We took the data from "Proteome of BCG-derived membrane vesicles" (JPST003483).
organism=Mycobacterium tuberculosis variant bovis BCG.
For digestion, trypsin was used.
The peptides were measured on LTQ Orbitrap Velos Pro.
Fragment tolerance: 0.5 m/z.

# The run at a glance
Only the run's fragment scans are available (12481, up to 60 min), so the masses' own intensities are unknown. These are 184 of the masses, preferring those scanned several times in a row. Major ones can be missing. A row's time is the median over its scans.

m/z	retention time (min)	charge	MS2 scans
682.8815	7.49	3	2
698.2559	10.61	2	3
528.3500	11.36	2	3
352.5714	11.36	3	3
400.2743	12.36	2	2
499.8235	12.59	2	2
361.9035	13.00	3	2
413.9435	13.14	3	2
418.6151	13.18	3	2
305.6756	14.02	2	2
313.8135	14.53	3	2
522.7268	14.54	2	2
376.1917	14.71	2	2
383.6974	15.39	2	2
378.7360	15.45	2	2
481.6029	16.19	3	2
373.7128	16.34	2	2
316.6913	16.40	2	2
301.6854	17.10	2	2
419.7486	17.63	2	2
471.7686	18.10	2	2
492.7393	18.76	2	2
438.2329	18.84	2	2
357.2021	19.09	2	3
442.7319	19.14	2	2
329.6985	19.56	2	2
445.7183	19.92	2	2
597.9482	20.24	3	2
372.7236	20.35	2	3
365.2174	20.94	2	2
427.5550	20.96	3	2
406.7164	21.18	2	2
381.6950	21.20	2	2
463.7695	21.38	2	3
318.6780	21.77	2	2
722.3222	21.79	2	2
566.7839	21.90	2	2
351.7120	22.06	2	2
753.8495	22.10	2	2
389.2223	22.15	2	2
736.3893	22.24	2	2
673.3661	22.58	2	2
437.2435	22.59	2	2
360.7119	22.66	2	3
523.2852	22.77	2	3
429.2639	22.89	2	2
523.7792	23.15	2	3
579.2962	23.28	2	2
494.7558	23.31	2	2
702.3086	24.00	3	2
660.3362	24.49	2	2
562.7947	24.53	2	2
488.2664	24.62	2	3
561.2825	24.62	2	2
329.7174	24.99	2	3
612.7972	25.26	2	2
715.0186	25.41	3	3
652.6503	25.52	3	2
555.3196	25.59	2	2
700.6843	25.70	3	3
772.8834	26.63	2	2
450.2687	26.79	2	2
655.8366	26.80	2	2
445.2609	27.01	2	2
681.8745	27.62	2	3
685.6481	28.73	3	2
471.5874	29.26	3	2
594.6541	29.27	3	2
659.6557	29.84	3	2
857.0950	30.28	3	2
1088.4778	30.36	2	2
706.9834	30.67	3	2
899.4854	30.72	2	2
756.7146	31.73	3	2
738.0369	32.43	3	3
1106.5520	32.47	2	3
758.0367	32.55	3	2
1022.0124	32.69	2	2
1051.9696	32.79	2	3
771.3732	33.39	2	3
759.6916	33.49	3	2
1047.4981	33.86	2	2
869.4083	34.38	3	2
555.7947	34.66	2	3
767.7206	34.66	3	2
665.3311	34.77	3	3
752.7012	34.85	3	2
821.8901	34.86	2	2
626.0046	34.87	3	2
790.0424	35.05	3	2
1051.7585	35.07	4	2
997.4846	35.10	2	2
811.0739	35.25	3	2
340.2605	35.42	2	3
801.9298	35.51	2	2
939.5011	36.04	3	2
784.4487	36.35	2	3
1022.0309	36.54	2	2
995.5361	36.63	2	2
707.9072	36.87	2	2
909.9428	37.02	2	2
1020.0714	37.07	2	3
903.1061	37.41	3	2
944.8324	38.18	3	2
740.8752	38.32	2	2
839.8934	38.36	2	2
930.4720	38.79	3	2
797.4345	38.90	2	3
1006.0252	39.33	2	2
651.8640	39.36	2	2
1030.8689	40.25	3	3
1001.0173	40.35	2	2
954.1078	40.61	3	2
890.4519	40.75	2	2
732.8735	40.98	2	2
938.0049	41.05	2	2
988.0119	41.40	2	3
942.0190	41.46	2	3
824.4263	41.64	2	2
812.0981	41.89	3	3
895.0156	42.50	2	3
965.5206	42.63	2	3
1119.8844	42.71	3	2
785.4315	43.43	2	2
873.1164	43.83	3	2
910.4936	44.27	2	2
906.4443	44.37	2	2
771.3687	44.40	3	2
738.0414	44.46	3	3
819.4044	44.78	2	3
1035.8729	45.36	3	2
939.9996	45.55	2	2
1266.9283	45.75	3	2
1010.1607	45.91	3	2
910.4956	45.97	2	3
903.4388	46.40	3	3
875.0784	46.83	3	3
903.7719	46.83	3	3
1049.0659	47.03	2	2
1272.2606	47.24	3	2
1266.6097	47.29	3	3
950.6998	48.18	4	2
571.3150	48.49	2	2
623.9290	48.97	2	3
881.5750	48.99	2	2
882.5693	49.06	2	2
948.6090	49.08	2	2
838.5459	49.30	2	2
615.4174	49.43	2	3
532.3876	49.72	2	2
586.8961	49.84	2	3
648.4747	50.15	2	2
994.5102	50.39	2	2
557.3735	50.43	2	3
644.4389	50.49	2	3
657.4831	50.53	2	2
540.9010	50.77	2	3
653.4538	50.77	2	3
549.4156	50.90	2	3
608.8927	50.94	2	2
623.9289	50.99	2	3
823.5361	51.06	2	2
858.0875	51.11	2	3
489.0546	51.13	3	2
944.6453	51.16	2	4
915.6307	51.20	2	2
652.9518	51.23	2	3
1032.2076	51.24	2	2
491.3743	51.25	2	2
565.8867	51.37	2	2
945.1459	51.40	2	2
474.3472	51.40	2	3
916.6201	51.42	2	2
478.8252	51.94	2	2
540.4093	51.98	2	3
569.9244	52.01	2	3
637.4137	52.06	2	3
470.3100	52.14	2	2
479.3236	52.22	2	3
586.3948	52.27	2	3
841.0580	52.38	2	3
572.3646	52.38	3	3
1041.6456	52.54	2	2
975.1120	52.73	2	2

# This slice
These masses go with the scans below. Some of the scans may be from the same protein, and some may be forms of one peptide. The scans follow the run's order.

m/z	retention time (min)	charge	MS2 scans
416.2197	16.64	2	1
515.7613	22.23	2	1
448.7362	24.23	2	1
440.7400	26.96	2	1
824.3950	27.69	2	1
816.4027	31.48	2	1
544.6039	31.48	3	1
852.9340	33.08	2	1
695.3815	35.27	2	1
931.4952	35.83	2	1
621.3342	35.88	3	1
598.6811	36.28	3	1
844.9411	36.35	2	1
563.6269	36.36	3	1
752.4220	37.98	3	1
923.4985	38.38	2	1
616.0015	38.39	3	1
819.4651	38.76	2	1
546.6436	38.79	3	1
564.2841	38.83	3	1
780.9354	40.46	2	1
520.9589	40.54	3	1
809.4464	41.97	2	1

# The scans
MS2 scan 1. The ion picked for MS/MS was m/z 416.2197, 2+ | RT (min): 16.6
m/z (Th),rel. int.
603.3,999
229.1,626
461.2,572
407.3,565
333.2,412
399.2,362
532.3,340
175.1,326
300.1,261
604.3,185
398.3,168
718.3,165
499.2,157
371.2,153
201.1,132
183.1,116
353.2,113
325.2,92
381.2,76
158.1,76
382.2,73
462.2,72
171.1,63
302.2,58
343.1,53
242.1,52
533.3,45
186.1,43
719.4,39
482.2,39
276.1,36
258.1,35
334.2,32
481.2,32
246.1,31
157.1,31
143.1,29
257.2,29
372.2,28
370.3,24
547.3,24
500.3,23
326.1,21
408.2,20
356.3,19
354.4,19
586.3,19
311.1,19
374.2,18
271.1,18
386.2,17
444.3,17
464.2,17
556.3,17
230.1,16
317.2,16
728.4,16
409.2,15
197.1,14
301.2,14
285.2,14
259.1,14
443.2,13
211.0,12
Fragment assignments: 175.1 y1, 276.1 y2, 333.2 y3, 461.2 y4, 532.3 y5, 603.3 y6, 302.2 y6++, 718.3 y7, 229.1 b2, 300.1 b3, 371.2 b4, 499.2 b5, 157.1 y1-H2O, 158.1 y1-NH3, 258.1 y2-H2O, 353.2 b4-H2O, 481.2 b5-H2O, 482.2 b5-NH3, 201.1 a2, 343.1 a4, 407.3 parent-H2O++, 372.2 b4 isotope, 462.2 y4 isotope, 500.3 b5 isotope, 533.3 y5 isotope, 604.3 y6 isotope, 719.4 y7 isotope
Best match: LDAAQGTR, 0.99
Protein: Oligopeptide transport ATP-binding protein OppD (oppD, P9WQJ5)

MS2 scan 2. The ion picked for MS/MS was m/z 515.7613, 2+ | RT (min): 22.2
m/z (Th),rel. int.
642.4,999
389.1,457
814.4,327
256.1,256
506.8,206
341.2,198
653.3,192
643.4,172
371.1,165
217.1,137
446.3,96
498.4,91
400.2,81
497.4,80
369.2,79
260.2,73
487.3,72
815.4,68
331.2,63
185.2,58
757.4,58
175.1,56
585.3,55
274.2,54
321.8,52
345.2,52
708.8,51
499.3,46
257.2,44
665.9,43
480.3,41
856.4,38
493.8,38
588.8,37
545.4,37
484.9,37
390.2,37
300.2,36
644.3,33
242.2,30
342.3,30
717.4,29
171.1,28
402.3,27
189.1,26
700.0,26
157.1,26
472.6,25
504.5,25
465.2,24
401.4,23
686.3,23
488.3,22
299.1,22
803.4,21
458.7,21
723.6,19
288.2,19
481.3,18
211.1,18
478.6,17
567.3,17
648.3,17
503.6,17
Fragment assignments: 175.1 y1, 345.2 y3, 446.3 y4, 545.4 y5, 642.4 y6, 814.4 y8, 465.2 y9++, 217.1 b2, 389.1 b4, 585.3 b6, 686.3 b7, 856.4 b9, 157.1 y1-H2O, 371.1 b4-H2O, 567.3 b6-H2O, 189.1 a2, 256.1 b3-H2O or y2-H2O, 506.8 parent-H2O++, 390.2 b4 isotope, 643.4 y6 isotope, 815.4 y8 isotope
Best match: TDGDPVTAVR, 0.99
Protein: Oligopeptide transport ATP-binding protein OppD (oppD, P9WQJ5)

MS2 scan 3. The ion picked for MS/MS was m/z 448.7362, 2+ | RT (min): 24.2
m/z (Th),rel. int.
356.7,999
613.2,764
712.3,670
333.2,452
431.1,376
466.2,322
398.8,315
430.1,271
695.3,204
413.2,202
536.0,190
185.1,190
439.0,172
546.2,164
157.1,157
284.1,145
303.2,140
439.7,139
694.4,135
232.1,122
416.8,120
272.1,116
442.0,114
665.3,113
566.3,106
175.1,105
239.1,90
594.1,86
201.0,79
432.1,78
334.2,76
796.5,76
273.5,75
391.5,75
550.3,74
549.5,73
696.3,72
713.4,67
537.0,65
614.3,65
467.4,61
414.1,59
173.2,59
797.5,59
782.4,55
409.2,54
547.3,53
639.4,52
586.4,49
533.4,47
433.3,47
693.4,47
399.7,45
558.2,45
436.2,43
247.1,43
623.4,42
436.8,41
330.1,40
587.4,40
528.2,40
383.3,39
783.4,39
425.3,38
Fragment assignments: 175.1 y1, 232.1 y2, 303.2 y3, 466.2 y4, 613.2 y5, 712.3 y6, 356.7 y6++, 185.1 b2, 284.1 b3, 431.1 b4, 594.1 b5, 665.3 b6, 695.3 y6-NH3, 566.3 a5, 157.1 a2 or y1-H2O, 413.2 b4-H2O or y7++, 439.7 parent-H2O++, 432.1 b4 isotope, 467.4 y4 isotope, 614.3 y5 isotope, 696.3 y6-NH3 isotope, 713.4 y6 isotope
Best match: ALVM(ox)YAGR, 0.99
Protein: Oligopeptide transport ATP-binding protein OppD (oppD, P9WQJ5)

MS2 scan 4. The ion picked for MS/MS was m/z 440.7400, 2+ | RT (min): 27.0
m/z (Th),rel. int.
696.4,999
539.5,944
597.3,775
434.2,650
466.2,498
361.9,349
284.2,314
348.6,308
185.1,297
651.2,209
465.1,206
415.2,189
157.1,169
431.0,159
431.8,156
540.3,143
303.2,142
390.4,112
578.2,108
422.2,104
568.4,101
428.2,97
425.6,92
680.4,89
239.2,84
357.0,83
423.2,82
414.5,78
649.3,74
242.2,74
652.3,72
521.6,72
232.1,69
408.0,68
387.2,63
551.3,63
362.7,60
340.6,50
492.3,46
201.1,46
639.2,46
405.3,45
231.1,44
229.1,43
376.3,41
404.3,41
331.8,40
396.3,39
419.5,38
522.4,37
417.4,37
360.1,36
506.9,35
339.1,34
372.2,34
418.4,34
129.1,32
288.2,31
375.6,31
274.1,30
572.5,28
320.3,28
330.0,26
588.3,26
Compared with scan 3, this peptide measures about 15.99 Da lighter. Recurring here: that scan's b2, b3, y2, y3 and y4. Moved by the same mass: scan 3's b4 to 415.2, b5 to 578.2, b6 to 649.3, y5 to 597.3, y6 to 696.4.
Fragment assignments: 232.1 y2, 303.2 y3, 466.2 y4, 597.3 y5, 696.4 y6, 348.6 y6++, 405.3 y7++, 185.1 b2, 284.2 b3, 415.2 b4, 578.2 b5, 649.3 b6, 387.2 a4, 157.1 a2 or y1-H2O
Best match: ALVMYAGR, 0.99
Protein: Oligopeptide transport ATP-binding protein OppD (oppD, P9WQJ5)

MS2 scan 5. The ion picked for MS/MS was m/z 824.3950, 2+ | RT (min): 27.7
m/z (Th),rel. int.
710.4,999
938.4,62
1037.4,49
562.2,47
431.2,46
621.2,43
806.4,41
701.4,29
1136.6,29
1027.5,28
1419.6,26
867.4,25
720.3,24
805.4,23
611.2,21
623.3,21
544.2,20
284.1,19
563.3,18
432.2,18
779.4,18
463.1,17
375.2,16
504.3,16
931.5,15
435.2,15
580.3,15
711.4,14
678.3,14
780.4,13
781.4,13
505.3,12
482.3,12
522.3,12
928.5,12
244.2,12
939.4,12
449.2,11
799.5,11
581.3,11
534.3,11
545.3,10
Fragment assignments: 435.2 y5, 621.2 y7, 720.3 y8, 867.4 y9, 938.4 y10, 1037.4 y11, 1136.6 y12, 1419.6 y15, 611.2 b6, 1027.5 b10, 701.4 y15-H2O++, 710.4 b7 or y15++, 939.4 y10 isotope
Best match: VEPGEVVAM(ox)VGESGSGK, 0.99
Protein: Oligopeptide transport ATP-binding protein OppD (oppD, P9WQJ5)

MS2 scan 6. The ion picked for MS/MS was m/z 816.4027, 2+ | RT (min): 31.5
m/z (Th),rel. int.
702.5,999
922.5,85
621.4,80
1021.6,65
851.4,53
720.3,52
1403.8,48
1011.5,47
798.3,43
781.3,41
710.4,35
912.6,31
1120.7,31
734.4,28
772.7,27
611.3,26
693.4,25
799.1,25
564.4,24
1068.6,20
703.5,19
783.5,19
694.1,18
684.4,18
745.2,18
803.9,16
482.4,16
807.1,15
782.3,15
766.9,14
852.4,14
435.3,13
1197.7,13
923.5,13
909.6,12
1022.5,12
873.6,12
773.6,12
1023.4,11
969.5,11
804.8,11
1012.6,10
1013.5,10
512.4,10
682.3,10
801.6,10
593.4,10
Relative to scan 5, this peptide measures about 15.98 Da lighter. Shared peaks include that scan's b6, y7 and y8. Moved by the same mass: that scan's b10 to 1011.5, y9 to 851.4, y10 to 922.5, y11 to 1021.6, y12 to 1120.7.
Fragment assignments: 564.4 y6, 621.4 y7, 720.3 y8, 851.4 y9, 922.5 y10, 1021.6 y11, 1120.7 y12, 1403.8 y15, 702.5 y15++, 611.3 b6, 710.4 b7, 781.3 b8, 912.6 b9, 1011.5 b10, 1068.6 b11, 782.3 b8 isotope, 852.4 y9 isotope, 923.5 y10 isotope, 1012.6 b10 isotope, 1022.5 y11 isotope
Best match: VEPGEVVAMVGESGSGK, 0.99
Protein: Oligopeptide transport ATP-binding protein OppD (oppD, P9WQJ5)

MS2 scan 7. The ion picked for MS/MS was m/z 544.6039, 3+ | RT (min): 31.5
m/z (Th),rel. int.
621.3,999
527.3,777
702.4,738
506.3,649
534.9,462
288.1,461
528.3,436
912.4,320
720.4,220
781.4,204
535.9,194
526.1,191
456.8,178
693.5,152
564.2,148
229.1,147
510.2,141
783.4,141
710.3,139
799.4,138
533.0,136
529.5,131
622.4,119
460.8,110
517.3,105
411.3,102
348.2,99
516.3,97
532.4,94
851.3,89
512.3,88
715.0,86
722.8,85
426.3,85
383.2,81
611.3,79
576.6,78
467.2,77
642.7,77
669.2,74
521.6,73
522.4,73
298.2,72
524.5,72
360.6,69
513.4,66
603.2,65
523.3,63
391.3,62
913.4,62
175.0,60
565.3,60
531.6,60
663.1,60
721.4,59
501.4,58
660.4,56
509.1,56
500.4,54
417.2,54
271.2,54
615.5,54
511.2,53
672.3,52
Same neutral mass as scan 6, at another charge and at about the same time. Shared peaks include that scan's b7, b8, b9, y6, y7, y8, y9 and y15++.
Fragment assignments: 348.2 y4, 564.2 y6, 621.3 y7, 720.4 y8, 360.6 y8++, 851.3 y9, 426.3 y9++, 702.4 y15++, 229.1 b2, 383.2 b4, 512.3 b5, 611.3 b6, 710.3 b7, 781.4 b8, 391.3 b8++, 912.4 b9, 456.8 b9++, 506.3 b10++, 534.9 b11++, 715.0 b15++, 603.2 y7-H2O, 693.5 y15-H2O++, 298.2 a3, 565.3 y6 isotope, 622.4 y7 isotope, 721.4 y8 isotope, 913.4 b9 isotope
Best match: VEPGEVVAMVGESGSGK, 0.99
Protein: Oligopeptide transport ATP-binding protein OppD (oppD, P9WQJ5)

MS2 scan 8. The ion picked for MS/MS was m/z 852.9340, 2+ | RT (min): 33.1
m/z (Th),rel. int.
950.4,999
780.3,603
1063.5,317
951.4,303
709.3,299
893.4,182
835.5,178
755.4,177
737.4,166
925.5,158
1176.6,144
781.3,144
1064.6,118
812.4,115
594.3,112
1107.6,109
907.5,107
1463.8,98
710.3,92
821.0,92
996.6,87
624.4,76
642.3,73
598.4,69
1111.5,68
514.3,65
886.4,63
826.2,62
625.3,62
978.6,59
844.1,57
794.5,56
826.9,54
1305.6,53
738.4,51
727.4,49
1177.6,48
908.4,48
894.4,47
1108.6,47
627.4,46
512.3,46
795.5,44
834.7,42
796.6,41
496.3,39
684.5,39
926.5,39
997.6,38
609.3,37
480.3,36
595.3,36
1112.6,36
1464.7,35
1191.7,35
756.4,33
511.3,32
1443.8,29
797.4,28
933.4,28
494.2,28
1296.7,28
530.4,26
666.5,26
Fragment assignments: 480.3 y4, 594.3 y5, 709.3 y6, 780.3 y7, 893.4 y8, 950.4 y9, 1063.5 y10, 1176.6 y11, 1305.6 y12, 1463.8 y14, 642.3 b6, 755.4 b7, 812.4 b8, 925.5 b9, 996.6 b10, 1111.5 b11, 1296.7 b13, 1443.8 b14, 933.4 y9-NH3, 511.3 b5-H2O, 512.3 b5-NH3, 624.4 b6-H2O, 737.4 b7-H2O, 794.5 b8-H2O, 907.5 b9-H2O, 978.6 b10-H2O, 727.4 a7, 595.3 y5 isotope, 710.3 y6 isotope, 756.4 b7 isotope, 781.3 y7 isotope, 894.4 y8 isotope, 926.5 b9 isotope, 951.4 y9 isotope, 997.6 b10 isotope, 1064.6 y10 isotope, 1112.6 b11 isotope, 1177.6 y11 isotope, 1464.7 y14 isotope
Best match: LQGTELLGLADNAM(ox)SR, 0.99
Protein: Oligopeptide transport ATP-binding protein OppD (oppD, P9WQJ5)

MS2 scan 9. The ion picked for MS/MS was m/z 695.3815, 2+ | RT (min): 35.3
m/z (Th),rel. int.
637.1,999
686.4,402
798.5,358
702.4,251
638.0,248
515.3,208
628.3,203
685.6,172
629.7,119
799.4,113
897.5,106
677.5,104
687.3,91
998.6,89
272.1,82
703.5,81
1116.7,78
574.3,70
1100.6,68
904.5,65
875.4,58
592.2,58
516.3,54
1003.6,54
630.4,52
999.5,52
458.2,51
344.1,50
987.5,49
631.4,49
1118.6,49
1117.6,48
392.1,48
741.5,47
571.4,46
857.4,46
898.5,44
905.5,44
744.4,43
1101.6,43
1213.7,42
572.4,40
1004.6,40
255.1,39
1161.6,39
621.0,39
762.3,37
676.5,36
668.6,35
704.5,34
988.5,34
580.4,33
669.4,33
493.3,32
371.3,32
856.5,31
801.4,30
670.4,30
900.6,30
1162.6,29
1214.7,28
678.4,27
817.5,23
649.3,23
Fragment assignments: 272.1 y2, 371.3 y3, 458.2 y4, 515.3 y5, 628.3 y6, 741.5 y7, 798.5 y8, 897.5 y9, 998.6 y10, 1161.6 y11, 629.7 y12++, 392.1 b3, 493.3 b4, 592.2 b5, 649.3 b6, 762.3 b7, 875.4 b8, 1118.6 b11, 255.1 y2-NH3, 574.3 b5-H2O, 744.4 b7-H2O, 857.4 b8-H2O, 1100.6 b11-H2O, 904.5 a9, 686.4 parent-H2O++, 516.3 y5 isotope, 799.4 y8 isotope, 898.5 y9 isotope, 999.5 y10 isotope, 1101.6 b11-H2O isotope, 1162.6 y11 isotope
Best match: MPYTVGLLGSVPR, 0.99
Protein: Oligopeptide transport ATP-binding protein OppD (oppD, P9WQJ5)

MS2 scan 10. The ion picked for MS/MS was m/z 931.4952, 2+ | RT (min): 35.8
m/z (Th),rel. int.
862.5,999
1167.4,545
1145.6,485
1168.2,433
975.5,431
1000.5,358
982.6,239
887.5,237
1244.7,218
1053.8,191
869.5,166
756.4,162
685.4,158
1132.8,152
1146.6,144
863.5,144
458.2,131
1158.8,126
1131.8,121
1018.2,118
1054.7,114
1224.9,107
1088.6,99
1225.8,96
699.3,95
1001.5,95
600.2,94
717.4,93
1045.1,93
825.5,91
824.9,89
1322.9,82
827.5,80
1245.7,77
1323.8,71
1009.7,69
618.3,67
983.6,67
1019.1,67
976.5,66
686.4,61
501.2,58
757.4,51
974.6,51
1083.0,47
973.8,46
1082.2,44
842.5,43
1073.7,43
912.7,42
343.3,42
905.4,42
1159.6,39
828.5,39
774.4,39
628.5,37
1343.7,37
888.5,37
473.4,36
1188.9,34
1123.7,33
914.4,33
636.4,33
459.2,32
Fragment assignments: 473.4 y4, 636.4 y5, 862.5 y7, 975.5 y8, 1088.6 y9, 1145.6 y10, 1244.7 y11, 1343.7 y12, 717.4 b8, 774.4 b9, 887.5 b10, 1000.5 b11, 501.2 b6-H2O, 600.2 b7-H2O, 699.3 b8-H2O, 756.4 b9-H2O, 869.5 b10-H2O, 982.6 b11-H2O, 757.4 b9-H2O isotope, 863.5 y7 isotope, 888.5 b10 isotope, 976.5 y8 isotope, 983.6 b11-H2O isotope, 1001.5 b11 isotope, 1146.6 y10 isotope, 1245.7 y11 isotope
Best match: SAAAM(ox)AVVGLLPEYAQVR, 0.90
Protein: Oligopeptide transport ATP-binding protein OppD (oppD, P9WQJ5)

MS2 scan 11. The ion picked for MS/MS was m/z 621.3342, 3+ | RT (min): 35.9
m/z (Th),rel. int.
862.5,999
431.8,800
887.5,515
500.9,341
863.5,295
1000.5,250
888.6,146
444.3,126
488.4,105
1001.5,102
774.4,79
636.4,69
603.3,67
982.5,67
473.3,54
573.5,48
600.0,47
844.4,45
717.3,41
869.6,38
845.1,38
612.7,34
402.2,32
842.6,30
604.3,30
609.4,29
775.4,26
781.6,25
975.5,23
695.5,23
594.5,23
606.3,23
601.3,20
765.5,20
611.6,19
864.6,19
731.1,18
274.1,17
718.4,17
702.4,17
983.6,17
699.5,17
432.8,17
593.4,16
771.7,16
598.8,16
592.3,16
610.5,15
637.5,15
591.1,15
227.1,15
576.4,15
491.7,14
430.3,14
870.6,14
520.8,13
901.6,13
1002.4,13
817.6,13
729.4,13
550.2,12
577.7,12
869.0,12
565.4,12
The same neutral mass as scan 10, at another charge and at about the same time. The peaks in common include that scan's b8, b9, b10, b11, y4, y5, y7 and y8.
Fragment assignments: 402.2 y3, 473.3 y4, 636.4 y5, 862.5 y7, 431.8 y7++, 975.5 y8, 488.4 y8++, 573.5 y10++, 781.6 y14++, 717.3 b8, 774.4 b9, 887.5 b10, 444.3 b10++, 1000.5 b11, 500.9 b11++, 695.5 b14++, 982.5 b11-H2O, 637.5 y5 isotope, 718.4 b8 isotope, 775.4 b9 isotope, 863.5 y7 isotope, 888.6 b10 isotope, 983.6 b11-H2O isotope, 1001.5 b11 isotope
Best match: SAAAM(ox)AVVGLLPEYAQVR, 0.99
Protein: Oligopeptide transport ATP-binding protein OppD (oppD, P9WQJ5)

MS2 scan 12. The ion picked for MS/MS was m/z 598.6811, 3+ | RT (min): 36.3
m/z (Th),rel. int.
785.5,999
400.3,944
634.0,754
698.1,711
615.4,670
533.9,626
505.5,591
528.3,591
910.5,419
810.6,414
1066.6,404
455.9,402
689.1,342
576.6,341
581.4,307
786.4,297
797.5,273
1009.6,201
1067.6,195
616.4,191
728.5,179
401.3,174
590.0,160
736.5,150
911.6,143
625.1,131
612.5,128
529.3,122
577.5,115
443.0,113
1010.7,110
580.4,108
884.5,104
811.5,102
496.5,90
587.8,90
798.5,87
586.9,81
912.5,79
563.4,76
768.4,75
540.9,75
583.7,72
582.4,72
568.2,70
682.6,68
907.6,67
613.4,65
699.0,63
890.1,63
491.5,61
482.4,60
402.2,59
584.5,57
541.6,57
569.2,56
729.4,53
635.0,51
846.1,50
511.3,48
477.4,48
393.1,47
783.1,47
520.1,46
Fragment assignments: 400.3 y3, 528.3 y4, 615.4 y5, 728.5 y6, 785.5 y7, 884.5 y8, 443.0 y8++, 682.6 b6, 797.5 b7, 910.5 b8, 455.9 b8++, 1009.6 b9, 505.5 b9++, 1066.6 b10, 533.9 b10++, 634.0 b12++, 698.1 b13++, 810.6 b15++, 511.3 y4-NH3, 768.4 y7-NH3, 496.5 b9-H2O++, 581.4 b11-H2O++, 625.1 b12-H2O++, 689.1 b13-H2O++, 401.3 y3 isotope, 529.3 y4 isotope, 616.4 y5 isotope, 729.4 y6 isotope, 786.4 y7 isotope, 798.5 b7 isotope, 911.6 b8 isotope, 1010.7 b9 isotope, 1067.6 b10 isotope
Best match: RAVELLDLVGISQPQR, 0.99
Protein: Oligopeptide transport ATP-binding protein OppD (oppD, P9WQJ5)

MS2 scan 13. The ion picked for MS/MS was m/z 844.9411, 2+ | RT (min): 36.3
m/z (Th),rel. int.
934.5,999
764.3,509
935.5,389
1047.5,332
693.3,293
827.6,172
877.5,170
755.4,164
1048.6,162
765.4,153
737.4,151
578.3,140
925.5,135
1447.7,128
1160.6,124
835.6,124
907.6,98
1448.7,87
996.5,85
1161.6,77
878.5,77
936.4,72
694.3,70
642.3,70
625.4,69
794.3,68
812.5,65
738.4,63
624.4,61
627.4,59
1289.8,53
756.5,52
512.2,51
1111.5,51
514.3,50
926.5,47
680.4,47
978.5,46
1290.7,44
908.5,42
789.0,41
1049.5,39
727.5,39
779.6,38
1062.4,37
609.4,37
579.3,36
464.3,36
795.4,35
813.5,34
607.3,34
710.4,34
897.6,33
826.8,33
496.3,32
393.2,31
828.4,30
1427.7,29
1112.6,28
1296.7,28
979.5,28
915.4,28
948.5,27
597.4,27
Against scan 8, this peptide measures about 15.99 Da lighter. Shared peaks include scan 8's b6, b7, b8, b9, b10, b11 and b13. Moved by the same mass: scan 8's b14 to 1427.7, y4 to 464.3, y5 to 578.3, y6 to 693.3, y7 to 764.3.
Fragment assignments: 393.2 y3, 464.3 y4, 578.3 y5, 693.3 y6, 764.3 y7, 877.5 y8, 934.5 y9, 1047.5 y10, 1160.6 y11, 1289.8 y12, 1447.7 y14, 642.3 b6, 755.4 b7, 812.5 b8, 925.5 b9, 996.5 b10, 1111.5 b11, 1296.7 b13, 1427.7 b14, 512.2 b5-NH3, 624.4 b6-H2O, 625.4 b6-NH3, 737.4 b7-H2O, 794.3 b8-H2O, 907.6 b9-H2O, 978.5 b10-H2O, 727.5 a7, 897.6 a9, 579.3 y5 isotope, 694.3 y6 isotope, 756.5 b7 isotope, 765.4 y7 isotope, 813.5 b8 isotope, 878.5 y8 isotope, 926.5 b9 isotope, 935.5 y9 isotope, 1048.6 y10 isotope, 1112.6 b11 isotope, 1161.6 y11 isotope, 1290.7 y12 isotope, 1448.7 y14 isotope
Best match: LQGTELLGLADNAMSR, 0.99
Protein: Oligopeptide transport ATP-binding protein OppD (oppD, P9WQJ5)

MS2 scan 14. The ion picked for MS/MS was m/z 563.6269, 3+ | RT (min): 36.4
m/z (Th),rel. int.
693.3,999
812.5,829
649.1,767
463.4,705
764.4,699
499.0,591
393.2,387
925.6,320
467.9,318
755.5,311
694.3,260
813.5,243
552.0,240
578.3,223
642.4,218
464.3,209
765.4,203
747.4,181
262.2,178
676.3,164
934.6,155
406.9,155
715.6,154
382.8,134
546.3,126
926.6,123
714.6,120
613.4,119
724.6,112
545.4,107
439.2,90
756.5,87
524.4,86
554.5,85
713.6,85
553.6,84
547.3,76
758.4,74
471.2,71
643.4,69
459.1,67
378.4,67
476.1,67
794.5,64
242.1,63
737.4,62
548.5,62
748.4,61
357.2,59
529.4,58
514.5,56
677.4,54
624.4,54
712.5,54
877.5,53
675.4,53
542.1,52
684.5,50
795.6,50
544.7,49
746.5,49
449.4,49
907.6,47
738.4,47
Same neutral mass as scan 13, at another charge and at about the same time. Shared peaks include that scan's b9, y3, y4, y5, y6, y7, y8 and y9.
Fragment assignments: 262.2 y2, 393.2 y3, 464.3 y4, 578.3 y5, 693.3 y6, 764.4 y7, 382.8 y7++, 877.5 y8, 439.2 y8++, 934.6 y9, 467.9 y9++, 524.4 y10++, 724.6 y14++, 242.1 b2, 529.4 b5, 642.4 b6, 755.5 b7, 812.5 b8, 406.9 b8++, 925.6 b9, 463.4 b9++, 499.0 b10++, 613.4 b12++, 649.1 b13++, 714.6 b14++, 675.4 y6-H2O, 676.3 y6-NH3, 747.4 y7-NH3, 715.6 y14-H2O++, 624.4 b6-H2O, 737.4 b7-H2O, 794.5 b8-H2O, 643.4 b6 isotope, 677.4 y6-NH3 isotope, 694.3 y6 isotope, 748.4 y7-NH3 isotope, 756.5 b7 isotope, 765.4 y7 isotope, 813.5 b8 isotope, 926.6 b9 isotope
Best match: LQGTELLGLADNAMSR, 0.99
Protein: Oligopeptide transport ATP-binding protein OppD (oppD, P9WQJ5)

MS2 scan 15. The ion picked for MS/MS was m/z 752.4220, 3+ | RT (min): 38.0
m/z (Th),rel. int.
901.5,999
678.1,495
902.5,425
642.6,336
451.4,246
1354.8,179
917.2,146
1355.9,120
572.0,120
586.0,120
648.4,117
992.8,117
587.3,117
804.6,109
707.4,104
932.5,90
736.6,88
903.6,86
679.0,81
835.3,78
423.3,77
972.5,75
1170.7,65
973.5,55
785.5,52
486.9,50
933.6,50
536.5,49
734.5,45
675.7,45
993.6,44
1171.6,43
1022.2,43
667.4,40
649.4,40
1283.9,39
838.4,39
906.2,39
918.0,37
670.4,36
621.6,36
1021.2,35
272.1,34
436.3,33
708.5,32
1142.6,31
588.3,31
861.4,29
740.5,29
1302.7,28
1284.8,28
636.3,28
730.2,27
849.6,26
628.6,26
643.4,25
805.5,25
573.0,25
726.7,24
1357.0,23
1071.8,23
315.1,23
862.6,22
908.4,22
Fragment assignments: 272.1 y2, 587.3 y5, 901.5 y8, 451.4 y8++, 972.5 y9, 1142.6 y11, 572.0 y11++, 707.4 y14++, 804.6 y16++, 917.2 y19++, 1022.2 y21++, 1071.8 y22++, 423.3 b4, 648.4 b7, 1170.7 b13, 586.0 b13++, 1283.9 b14, 642.6 b14++, 1354.8 b15, 678.1 b15++, 992.8 b21++, 588.3 y5 isotope, 649.4 b7 isotope, 902.5 y8 isotope, 1171.6 b13 isotope, 1284.8 b14 isotope, 1355.9 b15 isotope
Best match: LVPIPGAPPSLAGLAPGC(cam)PFAPR, 0.99
Protein: Oligopeptide transport ATP-binding protein OppD (oppD, P9WQJ5)

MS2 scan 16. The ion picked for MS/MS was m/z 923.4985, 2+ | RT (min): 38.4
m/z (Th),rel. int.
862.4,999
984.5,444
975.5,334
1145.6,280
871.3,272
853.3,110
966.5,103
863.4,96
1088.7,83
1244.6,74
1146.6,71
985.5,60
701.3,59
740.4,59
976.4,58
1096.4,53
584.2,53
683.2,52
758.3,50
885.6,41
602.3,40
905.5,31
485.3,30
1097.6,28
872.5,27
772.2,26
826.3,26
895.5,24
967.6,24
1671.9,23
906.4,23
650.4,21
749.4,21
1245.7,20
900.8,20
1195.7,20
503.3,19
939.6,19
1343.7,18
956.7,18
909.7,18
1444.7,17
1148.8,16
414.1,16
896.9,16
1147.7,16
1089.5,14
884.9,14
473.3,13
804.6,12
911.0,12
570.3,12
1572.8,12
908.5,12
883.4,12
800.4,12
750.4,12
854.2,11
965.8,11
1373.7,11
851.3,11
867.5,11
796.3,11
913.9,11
Relative to scan 10, the neutral mass is about 15.99 Da lighter. The peaks in common include scan 10's y7, y8, y9, y10 and y11. Shifted by that mass: that scan's b8 to 701.3, b9 to 758.3, b10 to 871.3, b11 to 984.5.
Fragment assignments: 862.4 y7, 975.5 y8, 1088.7 y9, 1145.6 y10, 1244.6 y11, 602.3 b7, 701.3 b8, 758.3 b9, 871.3 b10, 984.5 b11, 1373.7 b14, 1444.7 b15, 1671.9 b17, 485.3 b6-H2O, 584.2 b7-H2O, 683.2 b8-H2O, 740.4 b9-H2O, 853.3 b10-H2O, 966.5 b11-H2O, 854.2 b10-H2O isotope, 863.4 y7 isotope, 872.5 b10 isotope, 967.6 b11-H2O isotope, 976.4 y8 isotope, 985.5 b11 isotope, 1089.5 y9 isotope, 1146.6 y10 isotope, 1245.7 y11 isotope
Best match: SAAAMAVVGLLPEYAQVR, 0.99
Protein: Oligopeptide transport ATP-binding protein OppD (oppD, P9WQJ5)

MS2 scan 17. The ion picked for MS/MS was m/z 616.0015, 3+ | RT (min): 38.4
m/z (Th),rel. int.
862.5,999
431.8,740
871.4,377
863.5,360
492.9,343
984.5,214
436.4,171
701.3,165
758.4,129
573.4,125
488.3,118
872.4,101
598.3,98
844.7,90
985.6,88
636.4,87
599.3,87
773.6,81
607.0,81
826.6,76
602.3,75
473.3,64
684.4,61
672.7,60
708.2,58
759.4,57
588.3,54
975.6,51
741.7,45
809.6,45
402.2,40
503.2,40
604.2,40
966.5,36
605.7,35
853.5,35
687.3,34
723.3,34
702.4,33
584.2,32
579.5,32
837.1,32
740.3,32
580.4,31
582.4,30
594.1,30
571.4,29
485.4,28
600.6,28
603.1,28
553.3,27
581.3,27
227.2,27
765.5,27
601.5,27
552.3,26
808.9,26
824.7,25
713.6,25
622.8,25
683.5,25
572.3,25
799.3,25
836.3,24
Same neutral mass as scan 16, at another charge and at about the same time. Shared peaks include scan 16's b7, b8, b9, b10, b11, y7 and y8.
Fragment assignments: 402.2 y3, 473.3 y4, 636.4 y5, 862.5 y7, 431.8 y7++, 975.6 y8, 488.3 y8++, 573.4 y10++, 622.8 y11++, 773.6 y14++, 808.9 y15++, 844.7 y16++, 503.2 b6, 602.3 b7, 701.3 b8, 758.4 b9, 871.4 b10, 436.4 b10++, 984.5 b11, 492.9 b11++, 687.3 b14++, 853.5 b10-H2O, 966.5 b11-H2O, 702.4 b8 isotope, 759.4 b9 isotope, 863.5 y7 isotope, 872.4 b10 isotope, 985.6 b11 isotope
Best match: SAAAMAVVGLLPEYAQVR, 0.99
Protein: Oligopeptide transport ATP-binding protein OppD (oppD, P9WQJ5)

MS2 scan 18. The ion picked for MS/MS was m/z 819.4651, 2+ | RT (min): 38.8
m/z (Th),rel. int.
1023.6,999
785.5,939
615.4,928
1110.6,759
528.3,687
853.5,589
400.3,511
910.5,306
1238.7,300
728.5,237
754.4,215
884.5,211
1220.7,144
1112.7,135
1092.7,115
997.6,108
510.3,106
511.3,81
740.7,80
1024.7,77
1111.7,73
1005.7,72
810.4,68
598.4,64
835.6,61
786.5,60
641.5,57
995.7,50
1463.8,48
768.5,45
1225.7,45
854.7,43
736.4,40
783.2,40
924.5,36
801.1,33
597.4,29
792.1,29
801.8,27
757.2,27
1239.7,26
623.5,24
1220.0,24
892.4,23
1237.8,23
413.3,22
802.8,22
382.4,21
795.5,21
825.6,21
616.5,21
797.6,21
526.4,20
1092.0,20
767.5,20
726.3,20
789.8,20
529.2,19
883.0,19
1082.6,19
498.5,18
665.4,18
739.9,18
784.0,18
Compared with scan 12, this peptide measures about 156.11 Da lighter. Shared peaks include scan 12's y3, y4, y5, y6, y7 and y8. Moved by the same mass: scan 12's b6 to 526.4 (b5 here), b7 to 641.5 (b6 here), b8 to 754.4 (b7 here), b9 to 853.5 (b8 here), b10 to 910.5 (b9 here).
Fragment assignments: 400.3 y3, 528.3 y4, 615.4 y5, 728.5 y6, 785.5 y7, 884.5 y8, 997.6 y9, 1112.7 y10, 1225.7 y11, 413.3 b4, 526.4 b5, 641.5 b6, 754.4 b7, 853.5 b8, 910.5 b9, 1023.6 b10, 1110.6 b11, 1238.7 b12, 1463.8 b14, 510.3 y4-H2O, 597.4 y5-H2O, 598.4 y5-NH3, 767.5 y7-H2O, 768.5 y7-NH3, 623.5 b6-H2O, 736.4 b7-H2O, 835.6 b8-H2O, 1005.7 b10-H2O, 1092.7 b11-H2O, 1220.7 b12-H2O, 825.6 a8, 995.7 a10, 529.2 y4 isotope, 616.5 y5 isotope, 786.5 y7 isotope, 854.7 b8 isotope, 1024.7 b10 isotope, 1111.7 b11 isotope, 1239.7 b12 isotope
Best match: AVELLDLVGISQPQR, 0.99
Protein: Oligopeptide transport ATP-binding protein OppD (oppD, P9WQJ5)

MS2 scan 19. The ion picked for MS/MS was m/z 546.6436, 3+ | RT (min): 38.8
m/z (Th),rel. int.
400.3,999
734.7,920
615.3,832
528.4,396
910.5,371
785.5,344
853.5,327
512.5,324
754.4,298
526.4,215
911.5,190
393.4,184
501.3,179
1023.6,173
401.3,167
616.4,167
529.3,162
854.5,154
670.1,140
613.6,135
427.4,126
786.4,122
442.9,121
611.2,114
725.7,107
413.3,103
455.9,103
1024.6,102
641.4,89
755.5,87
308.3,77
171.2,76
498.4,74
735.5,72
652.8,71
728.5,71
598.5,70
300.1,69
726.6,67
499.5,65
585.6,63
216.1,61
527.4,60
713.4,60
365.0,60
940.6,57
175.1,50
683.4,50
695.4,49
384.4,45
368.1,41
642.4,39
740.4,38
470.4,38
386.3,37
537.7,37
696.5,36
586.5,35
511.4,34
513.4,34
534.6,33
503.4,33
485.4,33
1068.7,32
Same neutral mass as scan 18, in a different charge state and at about the same time. Recurring here: that scan's b8, b9, b10, y3, y4, y5, y6 and y7.
Fragment assignments: 175.1 y1, 400.3 y3, 528.4 y4, 615.3 y5, 308.3 y5++, 728.5 y6, 785.5 y7, 393.4 y7++, 442.9 y8++, 613.6 y11++, 670.1 y12++, 734.7 y13++, 171.2 b2, 300.1 b3, 413.3 b4, 526.4 b5, 641.4 b6, 754.4 b7, 853.5 b8, 427.4 b8++, 910.5 b9, 455.9 b9++, 1023.6 b10, 512.5 b10++, 511.4 y4-NH3, 503.4 b10-H2O++, 401.3 y3 isotope, 527.4 b5 isotope, 529.3 y4 isotope, 616.4 y5 isotope, 642.4 b6 isotope, 755.5 b7 isotope, 786.4 y7 isotope, 854.5 b8 isotope, 911.5 b9 isotope, 1024.6 b10 isotope
Best match: AVELLDLVGISQPQR, 0.99
Protein: Oligopeptide transport ATP-binding protein OppD (oppD, P9WQJ5)

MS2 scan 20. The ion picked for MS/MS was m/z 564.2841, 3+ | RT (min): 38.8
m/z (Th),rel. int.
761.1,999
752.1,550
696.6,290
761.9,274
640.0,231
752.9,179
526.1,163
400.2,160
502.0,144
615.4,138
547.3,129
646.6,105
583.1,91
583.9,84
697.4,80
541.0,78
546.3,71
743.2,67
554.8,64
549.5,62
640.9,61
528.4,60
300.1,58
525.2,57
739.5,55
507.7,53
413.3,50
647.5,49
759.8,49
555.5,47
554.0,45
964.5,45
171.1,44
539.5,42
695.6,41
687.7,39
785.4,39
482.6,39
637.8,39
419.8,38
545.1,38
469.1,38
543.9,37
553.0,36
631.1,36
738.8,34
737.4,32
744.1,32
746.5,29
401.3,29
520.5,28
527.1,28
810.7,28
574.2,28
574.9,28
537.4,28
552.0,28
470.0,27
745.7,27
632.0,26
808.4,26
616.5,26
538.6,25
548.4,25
Fragment assignments: no assignments
Best match: unknown

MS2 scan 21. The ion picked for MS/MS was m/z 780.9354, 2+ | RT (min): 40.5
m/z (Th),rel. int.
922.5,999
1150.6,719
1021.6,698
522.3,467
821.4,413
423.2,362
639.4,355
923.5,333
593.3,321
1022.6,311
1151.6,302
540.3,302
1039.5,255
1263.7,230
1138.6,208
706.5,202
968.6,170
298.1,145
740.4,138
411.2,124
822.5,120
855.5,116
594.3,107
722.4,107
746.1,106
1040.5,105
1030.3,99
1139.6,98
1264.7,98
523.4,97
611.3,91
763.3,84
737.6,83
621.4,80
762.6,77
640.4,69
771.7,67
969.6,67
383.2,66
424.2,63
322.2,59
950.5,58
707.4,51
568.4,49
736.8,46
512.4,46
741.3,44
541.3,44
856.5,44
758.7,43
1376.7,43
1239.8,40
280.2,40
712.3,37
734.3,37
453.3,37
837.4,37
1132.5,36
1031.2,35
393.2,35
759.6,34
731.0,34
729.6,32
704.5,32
Fragment assignments: 322.2 y2, 423.2 y3, 522.3 y4, 593.3 y5, 706.5 y6, 821.4 y7, 922.5 y8, 1021.6 y9, 1150.6 y10, 1263.7 y11, 1376.7 y12, 737.6 y13++, 298.1 b3, 411.2 b4, 540.3 b5, 639.4 b6, 740.4 b7, 855.5 b8, 968.6 b9, 1039.5 b10, 1138.6 b11, 1239.8 b12, 1132.5 y10-H2O, 280.2 b3-H2O, 393.2 b4-H2O, 621.4 b6-H2O, 722.4 b7-H2O, 837.4 b8-H2O, 950.5 b9-H2O, 383.2 a4, 512.4 a5, 611.3 a6, 424.2 y3 isotope, 523.4 y4 isotope, 541.3 b5 isotope, 594.3 y5 isotope, 640.4 b6 isotope, 707.4 y6 isotope, 741.3 b7 isotope, 822.5 y7 isotope, 856.5 b8 isotope, 923.5 y8 isotope, 969.6 b9 isotope, 1022.6 y9 isotope, 1040.5 b10 isotope, 1139.6 b11 isotope, 1151.6 y10 isotope, 1264.7 y11 isotope
Best match: SPLLEVTDLAVTFR, 0.99
Protein: Oligopeptide transport ATP-binding protein OppD (oppD, P9WQJ5)

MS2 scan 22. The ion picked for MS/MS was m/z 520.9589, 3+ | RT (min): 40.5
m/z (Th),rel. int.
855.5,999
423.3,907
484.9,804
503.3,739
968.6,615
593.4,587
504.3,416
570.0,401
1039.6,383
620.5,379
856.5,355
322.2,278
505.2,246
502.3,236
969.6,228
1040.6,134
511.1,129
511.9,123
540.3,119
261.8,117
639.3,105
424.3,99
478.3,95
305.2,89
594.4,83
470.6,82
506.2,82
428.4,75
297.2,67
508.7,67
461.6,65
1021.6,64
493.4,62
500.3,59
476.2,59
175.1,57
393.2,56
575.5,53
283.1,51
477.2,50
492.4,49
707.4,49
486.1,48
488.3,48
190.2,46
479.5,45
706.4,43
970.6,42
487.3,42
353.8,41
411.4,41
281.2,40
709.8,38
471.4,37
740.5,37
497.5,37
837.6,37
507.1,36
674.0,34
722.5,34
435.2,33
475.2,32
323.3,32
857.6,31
Same neutral mass as scan 21, at another charge and at about the same time. Shared peaks include that scan's b7, b8, b9, b10, y2, y3, y5 and y6.
Fragment assignments: 175.1 y1, 322.2 y2, 423.3 y3, 261.8 y4++, 593.4 y5, 297.2 y5++, 706.4 y6, 353.8 y6++, 540.3 b5, 639.3 b6, 740.5 b7, 855.5 b8, 428.4 b8++, 968.6 b9, 484.9 b9++, 1039.6 b10, 570.0 b11++, 620.5 b12++, 305.2 y2-NH3, 502.3 y9-H2O++, 393.2 b4-H2O, 511.1 y9++ or b10-H2O++, 424.3 y3 isotope, 594.4 y5 isotope, 856.5 b8 isotope, 969.6 b9 isotope, 1040.6 b10 isotope
Best match: SPLLEVTDLAVTFR, 0.99
Protein: Oligopeptide transport ATP-binding protein OppD (oppD, P9WQJ5)

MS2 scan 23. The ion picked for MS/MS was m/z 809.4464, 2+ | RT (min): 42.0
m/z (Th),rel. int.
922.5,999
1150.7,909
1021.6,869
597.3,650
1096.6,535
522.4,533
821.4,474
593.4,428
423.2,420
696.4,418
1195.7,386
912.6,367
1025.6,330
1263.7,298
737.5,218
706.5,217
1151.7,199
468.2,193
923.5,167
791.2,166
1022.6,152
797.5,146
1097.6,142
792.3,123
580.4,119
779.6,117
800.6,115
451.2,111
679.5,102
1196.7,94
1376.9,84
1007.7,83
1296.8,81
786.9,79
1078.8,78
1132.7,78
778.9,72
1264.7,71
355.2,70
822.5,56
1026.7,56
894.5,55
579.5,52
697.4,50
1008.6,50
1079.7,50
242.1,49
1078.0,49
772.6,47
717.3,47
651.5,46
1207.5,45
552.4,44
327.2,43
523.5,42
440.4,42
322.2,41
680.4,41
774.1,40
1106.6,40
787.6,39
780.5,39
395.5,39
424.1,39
Relative to scan 21, this peptide measures about 57.02 Da heavier. The peaks in common include scan 21's y6, y7, y8, y9, y10, y11, y12 and y13++. Moved by the same mass: that scan's b3 to 355.2, b4 to 468.2, b5 to 597.3, b6 to 696.4, b7 to 797.5.
Fragment assignments: 322.2 y2, 423.2 y3, 522.4 y4, 593.4 y5, 706.5 y6, 821.4 y7, 922.5 y8, 1021.6 y9, 1150.7 y10, 1263.7 y11, 1376.9 y12, 737.5 y13++, 242.1 b2, 355.2 b3, 468.2 b4, 597.3 b5, 696.4 b6, 797.5 b7, 912.6 b8, 1025.6 b9, 1096.6 b10, 1195.7 b11, 1296.8 b12, 1132.7 y10-H2O, 451.2 b4-NH3, 579.5 b5-H2O, 580.4 b5-NH3, 779.6 b7-H2O, 894.5 b8-H2O, 1007.7 b9-H2O, 327.2 a3, 440.4 a4, 800.6 parent-H2O++, 424.1 y3 isotope, 523.5 y4 isotope, 697.4 b6 isotope, 780.5 b7-H2O isotope, 822.5 y7 isotope, 923.5 y8 isotope, 1022.6 y9 isotope, 1026.7 b9 isotope, 1097.6 b10 isotope, 1151.7 y10 isotope, 1196.7 b11 isotope, 1264.7 y11 isotope
Best match: (cam)-SPLLEVTDLAVTFR, 0.85; else another sequence or form, 0.15
Protein: Oligopeptide transport ATP-binding protein OppD (oppD, P9WQJ5)

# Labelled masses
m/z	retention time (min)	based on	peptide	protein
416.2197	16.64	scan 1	LDAAQGTR	oppD
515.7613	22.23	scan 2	TDGDPVTAVR	oppD
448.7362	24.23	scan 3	ALVM(ox)YAGR	oppD
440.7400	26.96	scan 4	ALVMYAGR	oppD
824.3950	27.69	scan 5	VEPGEVVAM(ox)VGESGSGK	oppD
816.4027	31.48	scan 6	VEPGEVVAMVGESGSGK	oppD
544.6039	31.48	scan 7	VEPGEVVAMVGESGSGK	oppD
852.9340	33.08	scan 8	LQGTELLGLADNAM(ox)SR	oppD
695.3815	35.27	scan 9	MPYTVGLLGSVPR	oppD
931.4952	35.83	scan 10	SAAAM(ox)AVVGLLPEYAQVR	oppD
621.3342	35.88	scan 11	SAAAM(ox)AVVGLLPEYAQVR	oppD
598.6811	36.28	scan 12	RAVELLDLVGISQPQR	oppD
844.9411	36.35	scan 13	LQGTELLGLADNAMSR	oppD
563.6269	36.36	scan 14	LQGTELLGLADNAMSR	oppD
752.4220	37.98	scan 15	LVPIPGAPPSLAGLAPGC(cam)PFAPR	oppD
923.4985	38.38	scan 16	SAAAMAVVGLLPEYAQVR	oppD
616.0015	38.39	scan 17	SAAAMAVVGLLPEYAQVR	oppD
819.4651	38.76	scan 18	AVELLDLVGISQPQR	oppD
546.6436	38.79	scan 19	AVELLDLVGISQPQR	oppD
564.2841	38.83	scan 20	unlabelled	-
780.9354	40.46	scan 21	SPLLEVTDLAVTFR	oppD
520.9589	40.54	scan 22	SPLLEVTDLAVTFR	oppD
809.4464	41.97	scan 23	(cam)-SPLLEVTDLAVTFR	oppD

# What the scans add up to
- Scans 1, 2, 3, 4, 5, 6, 7, 8, 9, 10, 11, 12, 13, 14, 15, 16, 17, 18, 19, 21, 22 and 23: 11 peptides of Oligopeptide transport ATP-binding protein OppD (oppD, P9WQJ5). These scans cover residues 2-25, 31-65, 70-85, 131-146, 225-232 and 248-291 of its 612 residues.